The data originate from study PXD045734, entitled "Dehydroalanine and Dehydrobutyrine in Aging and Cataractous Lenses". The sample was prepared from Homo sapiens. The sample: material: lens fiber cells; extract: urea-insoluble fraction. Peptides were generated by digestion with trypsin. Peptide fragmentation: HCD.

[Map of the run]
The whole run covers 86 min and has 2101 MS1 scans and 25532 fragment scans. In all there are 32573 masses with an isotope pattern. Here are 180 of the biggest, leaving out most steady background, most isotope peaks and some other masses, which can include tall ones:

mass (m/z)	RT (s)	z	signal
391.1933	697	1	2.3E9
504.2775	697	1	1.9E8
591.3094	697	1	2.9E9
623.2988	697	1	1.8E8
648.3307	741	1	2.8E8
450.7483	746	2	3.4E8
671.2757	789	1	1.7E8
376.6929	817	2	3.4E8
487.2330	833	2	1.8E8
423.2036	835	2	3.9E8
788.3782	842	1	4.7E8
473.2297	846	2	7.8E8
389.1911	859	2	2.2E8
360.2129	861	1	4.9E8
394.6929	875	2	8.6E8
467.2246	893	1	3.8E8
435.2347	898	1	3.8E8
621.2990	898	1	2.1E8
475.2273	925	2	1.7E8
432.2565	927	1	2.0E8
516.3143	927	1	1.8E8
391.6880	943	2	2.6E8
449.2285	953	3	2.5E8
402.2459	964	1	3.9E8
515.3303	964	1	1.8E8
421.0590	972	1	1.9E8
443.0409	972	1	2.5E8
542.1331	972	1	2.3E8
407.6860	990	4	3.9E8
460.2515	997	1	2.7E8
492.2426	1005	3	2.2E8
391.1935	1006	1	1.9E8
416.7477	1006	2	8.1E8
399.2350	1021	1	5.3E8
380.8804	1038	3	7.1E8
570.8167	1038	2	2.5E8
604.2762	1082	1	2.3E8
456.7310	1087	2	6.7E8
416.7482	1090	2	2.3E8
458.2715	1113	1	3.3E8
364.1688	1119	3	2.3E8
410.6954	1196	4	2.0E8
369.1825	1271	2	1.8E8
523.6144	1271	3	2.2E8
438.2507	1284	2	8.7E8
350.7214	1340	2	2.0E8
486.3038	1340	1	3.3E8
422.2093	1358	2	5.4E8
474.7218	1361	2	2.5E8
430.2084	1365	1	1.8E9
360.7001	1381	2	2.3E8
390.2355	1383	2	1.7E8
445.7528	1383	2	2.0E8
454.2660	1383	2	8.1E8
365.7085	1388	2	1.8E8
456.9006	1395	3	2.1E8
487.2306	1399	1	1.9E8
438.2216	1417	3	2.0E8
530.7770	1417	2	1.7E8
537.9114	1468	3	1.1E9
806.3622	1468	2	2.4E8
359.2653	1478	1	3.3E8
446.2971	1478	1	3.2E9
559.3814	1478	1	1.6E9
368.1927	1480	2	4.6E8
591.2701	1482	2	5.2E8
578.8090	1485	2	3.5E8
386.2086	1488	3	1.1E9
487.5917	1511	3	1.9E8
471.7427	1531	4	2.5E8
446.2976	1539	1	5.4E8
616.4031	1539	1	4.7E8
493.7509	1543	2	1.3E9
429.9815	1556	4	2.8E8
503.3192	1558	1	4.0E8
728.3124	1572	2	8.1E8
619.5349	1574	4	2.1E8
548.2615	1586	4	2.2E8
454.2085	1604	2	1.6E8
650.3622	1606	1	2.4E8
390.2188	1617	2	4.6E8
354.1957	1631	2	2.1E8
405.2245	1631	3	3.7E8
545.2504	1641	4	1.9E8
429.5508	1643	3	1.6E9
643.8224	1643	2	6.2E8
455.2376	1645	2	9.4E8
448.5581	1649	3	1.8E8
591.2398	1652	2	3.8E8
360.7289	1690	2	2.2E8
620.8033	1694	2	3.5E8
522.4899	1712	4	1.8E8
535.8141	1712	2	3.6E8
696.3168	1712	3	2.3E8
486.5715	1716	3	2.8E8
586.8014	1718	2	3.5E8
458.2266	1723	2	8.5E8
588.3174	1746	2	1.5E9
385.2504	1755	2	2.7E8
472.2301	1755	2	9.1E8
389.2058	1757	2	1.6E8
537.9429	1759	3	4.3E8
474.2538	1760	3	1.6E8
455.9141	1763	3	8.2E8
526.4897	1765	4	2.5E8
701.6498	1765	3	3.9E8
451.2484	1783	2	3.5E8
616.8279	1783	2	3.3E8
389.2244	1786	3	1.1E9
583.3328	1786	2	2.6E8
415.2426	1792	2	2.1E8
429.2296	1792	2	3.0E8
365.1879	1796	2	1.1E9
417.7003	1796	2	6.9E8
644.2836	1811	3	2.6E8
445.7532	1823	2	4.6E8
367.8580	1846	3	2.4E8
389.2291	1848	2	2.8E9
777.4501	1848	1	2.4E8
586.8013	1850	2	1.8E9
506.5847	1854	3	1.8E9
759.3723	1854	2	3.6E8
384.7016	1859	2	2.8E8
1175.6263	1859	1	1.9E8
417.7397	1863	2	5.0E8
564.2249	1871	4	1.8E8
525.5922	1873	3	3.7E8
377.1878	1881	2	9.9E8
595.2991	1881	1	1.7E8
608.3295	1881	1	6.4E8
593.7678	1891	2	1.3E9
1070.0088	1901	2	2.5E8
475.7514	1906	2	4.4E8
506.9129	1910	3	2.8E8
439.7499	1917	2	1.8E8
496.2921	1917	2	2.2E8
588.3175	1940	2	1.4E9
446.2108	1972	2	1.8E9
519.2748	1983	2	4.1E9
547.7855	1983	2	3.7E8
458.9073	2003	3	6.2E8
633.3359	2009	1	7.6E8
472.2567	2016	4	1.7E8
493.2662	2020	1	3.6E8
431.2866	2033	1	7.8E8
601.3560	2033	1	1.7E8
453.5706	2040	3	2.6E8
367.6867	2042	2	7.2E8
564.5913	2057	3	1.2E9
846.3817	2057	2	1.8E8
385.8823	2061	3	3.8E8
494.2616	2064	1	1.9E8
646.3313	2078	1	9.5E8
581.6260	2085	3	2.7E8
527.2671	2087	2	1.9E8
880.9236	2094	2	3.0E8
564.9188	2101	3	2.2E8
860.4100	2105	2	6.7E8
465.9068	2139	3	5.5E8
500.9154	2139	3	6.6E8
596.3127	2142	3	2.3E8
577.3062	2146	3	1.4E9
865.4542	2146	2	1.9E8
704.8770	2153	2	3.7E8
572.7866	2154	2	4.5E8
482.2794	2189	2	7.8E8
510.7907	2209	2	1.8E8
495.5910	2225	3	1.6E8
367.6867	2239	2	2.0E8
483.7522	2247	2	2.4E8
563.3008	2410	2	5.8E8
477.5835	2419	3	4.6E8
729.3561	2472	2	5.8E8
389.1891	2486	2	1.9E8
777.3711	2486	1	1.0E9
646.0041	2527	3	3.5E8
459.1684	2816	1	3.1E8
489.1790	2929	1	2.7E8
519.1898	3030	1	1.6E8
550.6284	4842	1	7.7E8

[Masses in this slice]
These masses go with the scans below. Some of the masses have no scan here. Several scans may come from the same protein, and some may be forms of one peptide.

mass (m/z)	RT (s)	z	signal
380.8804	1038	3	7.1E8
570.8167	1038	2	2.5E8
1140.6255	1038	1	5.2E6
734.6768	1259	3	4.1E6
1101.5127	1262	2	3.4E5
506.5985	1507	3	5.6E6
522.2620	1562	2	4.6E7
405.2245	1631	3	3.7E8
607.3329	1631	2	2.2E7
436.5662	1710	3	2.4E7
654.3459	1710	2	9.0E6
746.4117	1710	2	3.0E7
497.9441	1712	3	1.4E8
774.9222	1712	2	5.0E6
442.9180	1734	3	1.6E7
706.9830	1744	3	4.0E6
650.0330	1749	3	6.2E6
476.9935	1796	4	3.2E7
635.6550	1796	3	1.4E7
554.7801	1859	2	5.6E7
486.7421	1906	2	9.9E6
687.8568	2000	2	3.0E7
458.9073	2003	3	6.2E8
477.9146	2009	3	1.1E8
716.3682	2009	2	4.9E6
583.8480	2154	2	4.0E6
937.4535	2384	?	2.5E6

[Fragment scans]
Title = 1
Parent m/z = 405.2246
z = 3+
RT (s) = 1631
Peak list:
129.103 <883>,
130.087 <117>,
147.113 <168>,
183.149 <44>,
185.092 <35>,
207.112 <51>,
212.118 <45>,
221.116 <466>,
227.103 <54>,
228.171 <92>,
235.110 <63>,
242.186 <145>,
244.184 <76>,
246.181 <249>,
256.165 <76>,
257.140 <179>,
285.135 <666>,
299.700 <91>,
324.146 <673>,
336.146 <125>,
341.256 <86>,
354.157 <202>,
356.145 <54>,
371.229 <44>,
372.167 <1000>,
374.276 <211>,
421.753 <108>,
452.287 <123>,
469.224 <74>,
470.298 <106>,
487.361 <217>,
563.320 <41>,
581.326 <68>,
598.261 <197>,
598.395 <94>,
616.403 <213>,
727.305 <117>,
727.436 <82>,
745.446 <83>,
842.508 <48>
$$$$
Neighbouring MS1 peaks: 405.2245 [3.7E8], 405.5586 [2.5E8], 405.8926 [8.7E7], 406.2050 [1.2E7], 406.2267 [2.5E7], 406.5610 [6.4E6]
Top candidate: HFSPEELKVK (99%)
From: Alpha-crystallin B chain (CRYAB, P02511)
What each peak is:
ion	m/z
y1	147.113
y2	246.181
y3	374.276
y4	487.361
y4^2	244.184
y5	616.403
y6	745.446
y7^2	421.753
b2	285.135
b3	372.167
b4	469.224
b5	598.261
b6	727.305
y1-18	129.103
y1-17	130.087
y2-18	228.171
y5-18	598.395
y5-18^2	299.700
y6-18	727.436
b3-18	354.157
a2	257.140
internal SP	185.092
internal FS-28	207.112
internal PE	227.103
internal FS	235.110
internal LK	242.186
internal LKV	341.256
internal PEE	356.145
internal ELK	371.229
internal ELKV	470.298

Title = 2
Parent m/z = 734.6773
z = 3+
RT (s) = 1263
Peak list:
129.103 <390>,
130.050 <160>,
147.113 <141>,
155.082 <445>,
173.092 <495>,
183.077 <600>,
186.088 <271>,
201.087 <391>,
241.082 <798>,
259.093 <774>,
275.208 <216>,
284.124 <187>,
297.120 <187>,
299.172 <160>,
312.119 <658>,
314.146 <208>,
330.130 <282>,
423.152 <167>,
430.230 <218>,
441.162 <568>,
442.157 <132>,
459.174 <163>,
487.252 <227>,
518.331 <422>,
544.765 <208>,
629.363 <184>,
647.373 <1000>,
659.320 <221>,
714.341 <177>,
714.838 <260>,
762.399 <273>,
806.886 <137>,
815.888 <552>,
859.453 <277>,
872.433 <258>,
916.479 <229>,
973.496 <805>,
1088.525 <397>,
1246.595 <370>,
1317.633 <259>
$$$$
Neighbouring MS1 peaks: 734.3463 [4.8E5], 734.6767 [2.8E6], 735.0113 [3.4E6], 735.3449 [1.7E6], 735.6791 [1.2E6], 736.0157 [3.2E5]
Top candidate: EAEELGQQAGTN(+0.98)GGPDQ(+0.98)GSVKK (99%)
From: Gap junction alpha-8 protein (GJA8, P48165)
What each peak is:
ion	m/z
y1	147.113
y2	275.208
y5	518.331
y6	647.373
y7	762.399
y8	859.453
y8^2	430.230
y9	916.479
y10	973.496
y10^2	487.252
y11	1088.525
y11^2	544.765
y13	1246.595
y14	1317.633
y14^2	659.320
y17^2	815.888
y18^2	872.433
b2	201.087
b3	330.130
b4	459.174
y1-18	129.103
y6-18	629.363
y15-18^2	714.341
y15-17^2	714.838
y17-18^2	806.886
b2-18	183.077
b3-18	312.119
b4-18	441.162
a2	173.092
internal GP	155.082
internal GQ	186.088
internal EE-18	241.082
internal EE	259.093
internal LGQ	299.172
internal GQQ	314.146

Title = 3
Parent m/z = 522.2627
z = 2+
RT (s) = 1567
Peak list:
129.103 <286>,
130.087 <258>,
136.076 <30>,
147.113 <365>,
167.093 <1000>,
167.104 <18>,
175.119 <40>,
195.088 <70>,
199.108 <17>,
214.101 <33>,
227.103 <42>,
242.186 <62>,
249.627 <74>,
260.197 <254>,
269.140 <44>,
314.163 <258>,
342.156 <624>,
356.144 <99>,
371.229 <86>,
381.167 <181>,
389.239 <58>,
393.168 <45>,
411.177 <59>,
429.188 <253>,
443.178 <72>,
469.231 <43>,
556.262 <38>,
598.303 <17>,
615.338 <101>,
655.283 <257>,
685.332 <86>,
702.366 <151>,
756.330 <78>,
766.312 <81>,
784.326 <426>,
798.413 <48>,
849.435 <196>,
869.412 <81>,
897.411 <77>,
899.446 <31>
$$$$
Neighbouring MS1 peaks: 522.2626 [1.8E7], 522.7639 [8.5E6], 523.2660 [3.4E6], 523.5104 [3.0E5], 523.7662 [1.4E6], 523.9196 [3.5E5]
Top candidate: (+57.02)-HFSPEELK (65%); H(+57.02)FSPEELK (20%)
The doubt is over which residue is modified.
From: Alpha-crystallin B chain (CRYAB, P02511)
What each peak is (first sequence):
ion	m/z
y1	147.113
y2	260.197
y3	389.239
y5	615.338
y6	702.366
y7	849.435
b1	195.088
b2	342.156
b3	429.188
b5	655.283
b6	784.326
b7	897.411
y1-18	129.103
y1-17	130.087
y2-18	242.186
y3-18	371.229
y5-17	598.303
b3-18	411.177
b6-18	766.312
a1	167.093
a2	314.163
a6	756.330
a7	869.412
internal PE-28	199.108
internal PE	227.103
internal PEE	356.144
internal SPEE	443.178
internal PEEL	469.231

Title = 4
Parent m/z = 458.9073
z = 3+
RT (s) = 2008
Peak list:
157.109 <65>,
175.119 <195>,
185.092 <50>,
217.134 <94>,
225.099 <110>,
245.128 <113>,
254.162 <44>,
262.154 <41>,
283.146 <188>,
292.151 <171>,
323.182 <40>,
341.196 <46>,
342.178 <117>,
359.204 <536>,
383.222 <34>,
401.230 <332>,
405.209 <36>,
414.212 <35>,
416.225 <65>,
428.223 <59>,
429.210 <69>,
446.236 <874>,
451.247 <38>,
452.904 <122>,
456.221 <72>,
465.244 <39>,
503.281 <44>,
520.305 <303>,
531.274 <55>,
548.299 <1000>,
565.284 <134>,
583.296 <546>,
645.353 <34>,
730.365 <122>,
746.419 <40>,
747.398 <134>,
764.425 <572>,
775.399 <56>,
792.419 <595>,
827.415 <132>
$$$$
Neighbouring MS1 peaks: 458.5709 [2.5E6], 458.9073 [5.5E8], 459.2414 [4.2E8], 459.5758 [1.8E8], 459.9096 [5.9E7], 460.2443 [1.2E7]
Top candidate: RPFFPFHSPSR (99%)
From: Alpha-crystallin B chain (CRYAB, P02511)
What each peak is:
ion	m/z
y1	175.119
y2	262.154
y3	359.204
y4	446.236
y5	583.296
y5^2	292.151
y6	730.365
y7	827.415
y7^2	414.212
b2	254.162
b3	401.230
b4	548.299
b5	645.353
b5^2	323.182
b6	792.419
b7^2	465.244
y1-18	157.109
y2-17	245.128
y3-18	341.196
y3-17	342.178
y4-18	428.223
y4-17	429.210
y5-18	565.284
y5-18^2	283.146
y7-18^2	405.209
b3-18	383.222
b4-17	531.274
b6-17	775.399
a4	520.305
a6	764.425
p-18^3	452.904
internal SP	185.092
internal HS	225.099

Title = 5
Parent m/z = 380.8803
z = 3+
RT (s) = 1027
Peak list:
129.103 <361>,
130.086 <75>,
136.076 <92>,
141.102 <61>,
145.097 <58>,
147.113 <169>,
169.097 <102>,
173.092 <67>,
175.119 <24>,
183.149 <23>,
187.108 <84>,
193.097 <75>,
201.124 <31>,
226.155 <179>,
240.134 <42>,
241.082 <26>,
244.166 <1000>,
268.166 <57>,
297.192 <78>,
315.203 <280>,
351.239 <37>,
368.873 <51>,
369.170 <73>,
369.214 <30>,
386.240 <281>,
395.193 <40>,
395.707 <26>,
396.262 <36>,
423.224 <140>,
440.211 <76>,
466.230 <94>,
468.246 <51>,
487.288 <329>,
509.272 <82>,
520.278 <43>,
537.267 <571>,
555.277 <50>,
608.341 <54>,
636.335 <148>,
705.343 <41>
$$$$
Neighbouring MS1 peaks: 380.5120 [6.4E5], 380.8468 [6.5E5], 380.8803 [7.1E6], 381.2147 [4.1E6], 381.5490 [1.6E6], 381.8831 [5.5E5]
Top candidate: EEKPAVTAAPK (99%)
From: Alpha-crystallin B chain (CRYAB, P02511)
What each peak is:
ion	m/z
y1	147.113
y2	244.166
y3	315.203
y4	386.240
y5	487.288
b5	555.277
y1-18	129.103
y1-17	130.086
y2-18	226.155
y3-18	297.192
y4-17	369.214
b2-18	241.082
b4-18	466.230
b5-18	537.267
b6-18	636.335
internal PA-28	141.102
internal TA-28	145.097
internal PA	169.097
internal TA	173.092
internal VT	201.124
internal AAP	240.134
internal PAV	268.166
internal KPAV	396.262

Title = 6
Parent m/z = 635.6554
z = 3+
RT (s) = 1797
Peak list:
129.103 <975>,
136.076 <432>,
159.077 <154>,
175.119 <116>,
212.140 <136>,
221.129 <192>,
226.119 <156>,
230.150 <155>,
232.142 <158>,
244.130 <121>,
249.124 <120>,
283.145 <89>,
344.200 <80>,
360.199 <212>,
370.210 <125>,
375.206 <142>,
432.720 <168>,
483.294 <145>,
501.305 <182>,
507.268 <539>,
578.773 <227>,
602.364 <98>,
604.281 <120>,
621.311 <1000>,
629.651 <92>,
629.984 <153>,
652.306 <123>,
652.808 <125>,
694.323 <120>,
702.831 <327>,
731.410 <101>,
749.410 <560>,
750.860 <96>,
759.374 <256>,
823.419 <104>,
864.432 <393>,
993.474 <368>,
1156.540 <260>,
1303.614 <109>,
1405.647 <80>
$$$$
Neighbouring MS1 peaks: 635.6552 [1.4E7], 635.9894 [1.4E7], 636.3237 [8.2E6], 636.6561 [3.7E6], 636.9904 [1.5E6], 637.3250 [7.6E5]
Top candidate: TGTKITFYEDKNFQGR (99%)
From: Gamma-crystallin S (CRYGS, P22914)
What each peak is:
ion	m/z
y1	175.119
y2	232.142
y3	360.199
y4	507.268
y5	621.311
y7	864.432
y7^2	432.720
y8	993.474
y10	1303.614
y10^2	652.306
y11^2	702.831
y12^2	759.374
y13^2	823.419
b2	159.077
b5	501.305
b7	749.410
b10	1156.540
b10^2	578.773
y5-17	604.281
y11-17^2	694.323
y12-17^2	750.860
b4-18	370.210
b5-18	483.294
b7-18	731.410
p-18^3	629.651
p-17^3	629.984
internal TK-18	212.140
internal TF-28	221.129
internal TK	230.150
internal DK	244.130
internal TF	249.124
imm(Y)	136.076
y10^2+i	652.808

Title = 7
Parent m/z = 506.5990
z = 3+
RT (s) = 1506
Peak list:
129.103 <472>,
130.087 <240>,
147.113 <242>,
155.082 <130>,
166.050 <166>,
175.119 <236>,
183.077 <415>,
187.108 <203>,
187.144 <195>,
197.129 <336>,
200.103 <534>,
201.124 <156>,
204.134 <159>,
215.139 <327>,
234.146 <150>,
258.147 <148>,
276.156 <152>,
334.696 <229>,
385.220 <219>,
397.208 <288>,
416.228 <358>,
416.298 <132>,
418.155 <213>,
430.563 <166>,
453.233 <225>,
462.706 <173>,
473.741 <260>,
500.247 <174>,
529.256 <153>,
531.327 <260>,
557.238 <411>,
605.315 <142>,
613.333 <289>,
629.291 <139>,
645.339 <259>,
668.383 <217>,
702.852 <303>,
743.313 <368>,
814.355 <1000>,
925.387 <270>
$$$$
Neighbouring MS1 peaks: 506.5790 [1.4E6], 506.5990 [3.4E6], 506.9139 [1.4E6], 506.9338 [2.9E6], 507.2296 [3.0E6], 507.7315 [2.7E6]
Top candidate: no reliable match

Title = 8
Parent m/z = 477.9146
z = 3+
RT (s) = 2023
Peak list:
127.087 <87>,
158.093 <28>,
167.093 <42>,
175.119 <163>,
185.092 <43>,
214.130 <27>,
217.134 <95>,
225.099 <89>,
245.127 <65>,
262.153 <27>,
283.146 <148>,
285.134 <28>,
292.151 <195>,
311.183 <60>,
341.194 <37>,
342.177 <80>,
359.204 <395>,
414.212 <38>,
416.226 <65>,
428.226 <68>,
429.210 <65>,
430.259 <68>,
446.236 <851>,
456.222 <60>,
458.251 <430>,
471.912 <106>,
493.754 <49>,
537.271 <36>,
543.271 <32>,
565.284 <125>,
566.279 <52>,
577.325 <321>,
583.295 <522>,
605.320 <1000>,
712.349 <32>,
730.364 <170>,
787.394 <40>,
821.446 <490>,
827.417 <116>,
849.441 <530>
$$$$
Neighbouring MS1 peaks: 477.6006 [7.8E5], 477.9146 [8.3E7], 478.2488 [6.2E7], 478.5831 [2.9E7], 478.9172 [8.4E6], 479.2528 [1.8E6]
Compared with scan 4, this peptide measures about 57.02 Da heavier. Recurring here: scan 4's y2, y3, y4, y5, y5^2, y6, y7 and y7^2. Shifted by that mass, divided by the ion's charge: that scan's b2 to 311.183, b3 to 458.251, b4 to 605.320, b6 to 849.441, b7^2 to 493.754.
Top candidate: (+57.02)-RPFFPFHSPSR (90%)
From: Alpha-crystallin B chain (CRYAB, P02511)
What each peak is:
ion	m/z
y1	175.119
y2	262.153
y3	359.204
y4	446.236
y5	583.295
y5^2	292.151
y6	730.364
y7	827.417
y7^2	414.212
b1	214.130
b2	311.183
b3	458.251
b4	605.320
b6	849.441
b7^2	493.754
b8^2	537.271
y1-17	158.093
y2-17	245.127
y3-18	341.194
y3-17	342.177
y4-18	428.226
y4-17	429.210
y5-18	565.284
y5-18^2	283.146
y6-18	712.349
a3	430.259
a4	577.325
a6	821.446
p-18^3	471.912
internal SP	185.092
internal HS	225.099
internal FH	285.134

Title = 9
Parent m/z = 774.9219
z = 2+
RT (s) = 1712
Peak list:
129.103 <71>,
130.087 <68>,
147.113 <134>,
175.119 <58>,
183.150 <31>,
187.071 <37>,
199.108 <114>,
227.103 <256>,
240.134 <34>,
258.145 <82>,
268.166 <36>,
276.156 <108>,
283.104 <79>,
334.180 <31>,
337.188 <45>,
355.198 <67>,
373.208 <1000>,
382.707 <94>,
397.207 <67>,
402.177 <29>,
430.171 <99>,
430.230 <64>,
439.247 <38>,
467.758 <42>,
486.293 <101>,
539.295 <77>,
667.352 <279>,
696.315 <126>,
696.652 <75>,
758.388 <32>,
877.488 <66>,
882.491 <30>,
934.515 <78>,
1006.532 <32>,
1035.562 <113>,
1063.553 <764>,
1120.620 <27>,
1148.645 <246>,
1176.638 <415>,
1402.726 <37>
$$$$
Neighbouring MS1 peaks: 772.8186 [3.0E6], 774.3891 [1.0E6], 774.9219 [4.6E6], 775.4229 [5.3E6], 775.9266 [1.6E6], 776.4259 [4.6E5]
Top candidate: (+57.02)-RPVEQPLGEIPEK (30%); RPVE(+57.02)QPLGEIPEK (20%)
The doubt is over which residue is modified.
From: Gap junction alpha-8 protein (GJA8, P48165), if the peptide is right
What each peak is (first sequence):
ion	m/z
y1	147.113
y2	276.156
y3	373.208
y4	486.293
y8	882.491
b4	539.295
b5	667.352
b6^2	382.707
b7	877.488
b7^2	439.247
b8	934.515
b8^2	467.758
b9	1063.553
b10	1176.638
b12	1402.726
y1-18	129.103
y1-17	130.087
y2-18	258.145
y3-18	355.198
a9	1035.562
a10	1148.645
internal GE	187.071
internal PE-28	199.108
internal PE	227.103
internal PLG	268.166
internal PLGE	397.207

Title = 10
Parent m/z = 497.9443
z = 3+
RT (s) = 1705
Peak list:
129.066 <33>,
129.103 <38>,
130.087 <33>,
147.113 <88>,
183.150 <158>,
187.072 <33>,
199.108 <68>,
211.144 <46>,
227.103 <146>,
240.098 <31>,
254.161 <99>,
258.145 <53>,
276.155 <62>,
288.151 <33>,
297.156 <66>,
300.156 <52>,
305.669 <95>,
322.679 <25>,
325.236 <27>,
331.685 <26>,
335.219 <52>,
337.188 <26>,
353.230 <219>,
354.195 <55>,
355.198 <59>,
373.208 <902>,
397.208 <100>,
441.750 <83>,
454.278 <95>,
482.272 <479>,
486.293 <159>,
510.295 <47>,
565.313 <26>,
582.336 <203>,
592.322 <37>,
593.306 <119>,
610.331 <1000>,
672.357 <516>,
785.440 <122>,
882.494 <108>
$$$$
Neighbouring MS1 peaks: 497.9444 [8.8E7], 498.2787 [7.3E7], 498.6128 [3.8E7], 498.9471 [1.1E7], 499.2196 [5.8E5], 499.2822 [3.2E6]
Top candidate: RPVEQPLGEIPEK (99%)
From: Gap junction alpha-8 protein (GJA8, P48165)
What each peak is:
ion	m/z
y1	147.113
y2	276.155
y3	373.208
y4	486.293
y6	672.357
y7	785.440
y8	882.494
y8^2	441.750
b2	254.161
b3	353.230
b4	482.272
b5	610.331
b5^2	305.669
b6^2	354.195
y1-18	129.103
y1-17	130.087
y2-18	258.145
y3-18	355.198
b3-18	335.219
b5-18	592.322
b5-17	593.306
b5-17^2	297.156
a3	325.236
a4	454.278
a5	582.336
internal PL-28	183.150
internal GE	187.072
internal PE-28	199.108
internal PL	211.144
internal PE	227.103
internal LGE	300.156
internal PLGE	397.208
internal PLGEI	510.295

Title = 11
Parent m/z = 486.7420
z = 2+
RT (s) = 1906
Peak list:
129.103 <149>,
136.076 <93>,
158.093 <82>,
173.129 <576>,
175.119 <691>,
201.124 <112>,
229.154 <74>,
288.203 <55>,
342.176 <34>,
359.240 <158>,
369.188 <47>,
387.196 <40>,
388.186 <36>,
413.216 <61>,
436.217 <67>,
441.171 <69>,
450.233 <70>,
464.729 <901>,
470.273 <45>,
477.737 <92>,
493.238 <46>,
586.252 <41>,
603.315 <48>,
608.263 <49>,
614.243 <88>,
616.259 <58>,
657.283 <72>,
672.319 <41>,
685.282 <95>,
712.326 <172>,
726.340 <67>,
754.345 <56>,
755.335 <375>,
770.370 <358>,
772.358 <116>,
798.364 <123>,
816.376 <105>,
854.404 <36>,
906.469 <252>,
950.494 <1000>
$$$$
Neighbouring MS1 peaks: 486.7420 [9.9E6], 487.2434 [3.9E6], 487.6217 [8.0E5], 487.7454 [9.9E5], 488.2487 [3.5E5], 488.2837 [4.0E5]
Top candidate: TVFDEAIR plus a sodium ion in place of a proton (+21.982 Da), site not determined (90%)
From: Ras-related C3 botulinum toxin substrate 1 (RAC1, P63000) (or a close relative)
What each peak is:
ion	m/z
y1	175.119
y2	288.203
y3	359.240
y6	772.358
y7^2	436.217
b2	201.124
b5	614.243
b6	685.282
b7	798.364
y1-17	158.093
y4-18	470.273
y5-17	608.263
y6-18	754.345
y6-17	755.335
y7-17	854.404
a2	173.129
a5	586.252
a6	657.283
a7	770.370
p-18^2	477.737

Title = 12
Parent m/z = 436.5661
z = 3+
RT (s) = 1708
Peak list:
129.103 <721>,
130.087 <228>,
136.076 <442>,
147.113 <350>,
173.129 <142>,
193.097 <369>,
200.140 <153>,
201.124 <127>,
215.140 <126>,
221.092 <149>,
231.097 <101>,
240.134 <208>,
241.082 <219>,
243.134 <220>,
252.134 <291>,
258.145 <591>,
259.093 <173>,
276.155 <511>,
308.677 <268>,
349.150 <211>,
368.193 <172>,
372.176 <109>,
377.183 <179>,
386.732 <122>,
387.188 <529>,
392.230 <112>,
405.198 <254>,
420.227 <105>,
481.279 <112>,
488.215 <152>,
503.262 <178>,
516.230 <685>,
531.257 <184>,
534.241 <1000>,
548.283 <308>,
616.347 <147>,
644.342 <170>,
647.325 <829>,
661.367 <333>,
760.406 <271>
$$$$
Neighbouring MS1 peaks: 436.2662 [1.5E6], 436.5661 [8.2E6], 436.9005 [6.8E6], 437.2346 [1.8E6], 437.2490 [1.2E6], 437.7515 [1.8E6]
Top candidate: AKGYQLLEEEK (99%)
From: Gap junction alpha-8 protein (GJA8, P48165)
What each peak is:
ion	m/z
y1	147.113
y2	276.155
y3	405.198
y4	534.241
y5	647.325
y6	760.406
b2	200.140
b4	420.227
b5	548.283
b6	661.367
y1-18	129.103
y1-17	130.087
y2-18	258.145
y3-18	387.188
y4-18	516.230
b3-17	240.134
b5-17	531.257
b6-17	644.342
a4	392.230
internal GY-28	193.097
internal LE-28	215.140
internal GY	221.092
internal EE-28	231.097
internal EE-18	241.082
internal LE	243.134
internal EE	259.093
internal GYQ	349.150
internal LEE	372.176
imm(Y)	136.076

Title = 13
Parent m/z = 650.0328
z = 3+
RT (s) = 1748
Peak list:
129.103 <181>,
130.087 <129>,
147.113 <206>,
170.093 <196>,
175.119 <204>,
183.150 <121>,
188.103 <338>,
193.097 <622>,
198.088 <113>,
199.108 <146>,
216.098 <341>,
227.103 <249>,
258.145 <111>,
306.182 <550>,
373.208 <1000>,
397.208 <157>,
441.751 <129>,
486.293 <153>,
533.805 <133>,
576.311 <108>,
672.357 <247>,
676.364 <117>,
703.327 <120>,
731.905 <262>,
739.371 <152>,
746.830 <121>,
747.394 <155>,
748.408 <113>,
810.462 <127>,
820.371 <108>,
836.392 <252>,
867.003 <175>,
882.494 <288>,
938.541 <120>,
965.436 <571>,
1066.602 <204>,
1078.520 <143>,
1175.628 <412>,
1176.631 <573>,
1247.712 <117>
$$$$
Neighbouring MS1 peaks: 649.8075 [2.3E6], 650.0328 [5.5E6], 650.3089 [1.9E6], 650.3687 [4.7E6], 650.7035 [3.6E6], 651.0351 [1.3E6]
Against scan 10, the neutral mass is about 456.27 Da heavier. The peaks in common include that scan's y1, y3, y4, y6, y8 and y8^2. Shifted by that mass, divided by the ion's charge: that scan's b4 to 938.541 (b8 here), b5 to 1066.602 (b9 here), b5^2 to 533.805 (b9^2 here).
Top candidate: (+57.02)-SALKRPVEQPLGEIPEK (65%)
From: Gap junction alpha-8 protein (GJA8, P48165), if the peptide is right
What each peak is:
ion	m/z
y1	147.113
y3	373.208
y4	486.293
y6	672.357
y8	882.494
y8^2	441.751
y14^2	810.462
y15^2	867.003
b2	216.098
b8	938.541
b9	1066.602
b9^2	533.805
b13^2	731.905
y1-18	129.103
y1-17	130.087
y2-18	258.145
b2-18	198.088
a2	188.103
internal PE-28	199.108
internal PE	227.103
internal PLGE	397.208

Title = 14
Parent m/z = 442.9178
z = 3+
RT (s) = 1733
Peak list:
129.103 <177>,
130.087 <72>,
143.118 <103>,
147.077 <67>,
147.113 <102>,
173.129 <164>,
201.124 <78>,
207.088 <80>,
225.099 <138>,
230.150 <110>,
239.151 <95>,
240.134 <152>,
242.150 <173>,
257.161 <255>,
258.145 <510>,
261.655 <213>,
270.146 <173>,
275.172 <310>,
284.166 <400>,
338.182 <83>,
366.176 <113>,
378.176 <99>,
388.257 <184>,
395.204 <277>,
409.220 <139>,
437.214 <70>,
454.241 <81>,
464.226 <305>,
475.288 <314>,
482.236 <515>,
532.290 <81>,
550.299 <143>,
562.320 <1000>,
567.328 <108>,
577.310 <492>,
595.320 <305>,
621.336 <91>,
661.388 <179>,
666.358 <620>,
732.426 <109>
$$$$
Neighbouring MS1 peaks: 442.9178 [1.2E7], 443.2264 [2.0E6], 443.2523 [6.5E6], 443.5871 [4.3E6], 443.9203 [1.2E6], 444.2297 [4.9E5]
Top candidate: (+57.02)-SLHSIAVSSIQK (40%); SLH(+57.02)SIAVSSIQK (35%)
The doubt is over which residue is modified.
From: Gap junction alpha-8 protein (GJA8, P48165), if the peptide is right
What each peak is (first sequence):
ion	m/z
y1	147.113
y2	275.172
y3	388.257
y4	475.288
y5	562.320
y6	661.388
y7	732.426
b2	258.145
b3	395.204
b4	482.236
b5	595.320
b6	666.358
y1-18	129.103
y1-17	130.087
y2-18	257.161
b2-18	240.134
b4-18	464.226
b5-18	577.310
a2	230.150
a4	454.241
a5	567.328
internal SI-28	173.129
internal SI	201.124
internal HS-18	207.088
internal HS	225.099
internal IQ	242.150
internal LHS	338.182
internal HSIA	409.220

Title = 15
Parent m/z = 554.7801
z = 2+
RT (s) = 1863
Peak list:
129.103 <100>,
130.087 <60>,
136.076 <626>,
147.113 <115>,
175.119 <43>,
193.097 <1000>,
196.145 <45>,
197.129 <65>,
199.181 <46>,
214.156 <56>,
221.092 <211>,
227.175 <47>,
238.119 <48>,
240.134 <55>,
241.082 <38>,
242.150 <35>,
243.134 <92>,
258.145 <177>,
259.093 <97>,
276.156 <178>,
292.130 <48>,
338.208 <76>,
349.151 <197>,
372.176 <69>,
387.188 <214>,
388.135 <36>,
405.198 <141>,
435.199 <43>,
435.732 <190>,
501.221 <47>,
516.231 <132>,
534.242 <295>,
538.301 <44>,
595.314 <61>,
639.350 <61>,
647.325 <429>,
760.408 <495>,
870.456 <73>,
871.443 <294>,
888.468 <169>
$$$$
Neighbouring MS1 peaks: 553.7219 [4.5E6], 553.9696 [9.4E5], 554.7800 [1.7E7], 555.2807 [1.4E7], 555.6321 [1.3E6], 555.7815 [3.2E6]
Relative to scan 12, this peptide measures about 199.13 Da lighter. Shared peaks include scan 12's y1, y2, y3, y4, y5 and y6. Shifted by that mass: scan 12's b4 to 221.092 (b2 here), b5 to 349.151 (b3 here).
Top candidate: GYQLLEEEK (99%)
From: Gap junction alpha-8 protein (GJA8, P48165)
What each peak is:
ion	m/z
y1	147.113
y2	276.156
y3	405.198
y4	534.242
y5	647.325
y6	760.408
y7	888.468
b2	221.092
b3	349.151
y1-18	129.103
y1-17	130.087
y2-18	258.145
y3-18	387.188
y4-18	516.231
y7-18	870.456
y7-17	871.443
y7-18^2	435.732
a2	193.097
internal LL-28	199.181
internal QL-28	214.156
internal LL	227.175
internal EE-18	241.082
internal QL	242.150
internal LE	243.134
internal EE	259.093
internal YQ	292.130
internal LEE	372.176
internal EEE	388.135
internal LEEE	501.221
imm(Y)	136.076

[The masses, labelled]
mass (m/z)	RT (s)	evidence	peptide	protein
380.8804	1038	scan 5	EEKPAVTAAPK	CRYAB
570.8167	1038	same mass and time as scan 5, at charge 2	EEKPAVTAAPK	CRYAB
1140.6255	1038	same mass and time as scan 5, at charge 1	EEKPAVTAAPK	CRYAB
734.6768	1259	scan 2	EAEELGQQAGTN(+0.98)GGPDQ(+0.98)GSVKK	GJA8
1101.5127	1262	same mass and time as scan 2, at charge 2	EAEELGQQAGTN(+0.98)GGPDQ(+0.98)GSVKK	GJA8
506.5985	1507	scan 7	unknown	-
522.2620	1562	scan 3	(+57.02)-HFSPEELK (site uncertain)	CRYAB
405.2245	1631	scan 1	HFSPEELKVK	CRYAB
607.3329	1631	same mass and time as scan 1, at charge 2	HFSPEELKVK	CRYAB
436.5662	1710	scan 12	AKGYQLLEEEK	GJA8
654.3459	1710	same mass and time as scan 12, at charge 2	AKGYQLLEEEK	GJA8
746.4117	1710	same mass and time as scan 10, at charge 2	RPVEQPLGEIPEK	GJA8
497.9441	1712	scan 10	RPVEQPLGEIPEK	GJA8
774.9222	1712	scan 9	(+57.02)-RPVEQPLGEIPEK (only a guess)	GJA8, if the peptide is right
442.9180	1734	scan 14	(+57.02)-SLHSIAVSSIQK (only a guess)	GJA8, if the peptide is right
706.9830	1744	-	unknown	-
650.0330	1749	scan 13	(+57.02)-SALKRPVEQPLGEIPEK (uncertain)	GJA8, if the peptide is right
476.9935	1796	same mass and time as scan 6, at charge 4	TGTKITFYEDKNFQGR	CRYGS
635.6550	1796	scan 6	TGTKITFYEDKNFQGR	CRYGS
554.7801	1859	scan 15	GYQLLEEEK	GJA8
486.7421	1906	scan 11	TVFDEAIR and a sodium ion in place of a proton (+21.982 Da), position not fixed by the fragments	RAC1 (or a close relative)
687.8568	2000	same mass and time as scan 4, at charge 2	RPFFPFHSPSR	CRYAB
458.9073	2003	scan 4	RPFFPFHSPSR	CRYAB
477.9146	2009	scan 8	(+57.02)-RPFFPFHSPSR	CRYAB
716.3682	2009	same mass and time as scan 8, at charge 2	(+57.02)-RPFFPFHSPSR	CRYAB
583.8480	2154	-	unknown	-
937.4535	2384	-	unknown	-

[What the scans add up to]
- Scans 1, 3, 4, 5 and 8: 4 peptides of Alpha-crystallin B chain (CRYAB, P02511). These scans cover residues 12-22, 83-92 and 164-174 of its 175 residues.
- Scans 2, 10, 12 and 15: 4 peptides of Gap junction alpha-8 protein (GJA8, P48165). These scans cover residues 110-131, 238-250 and 263-273 of its 433 residues. Scans 9, 13 and 14 may belong here too.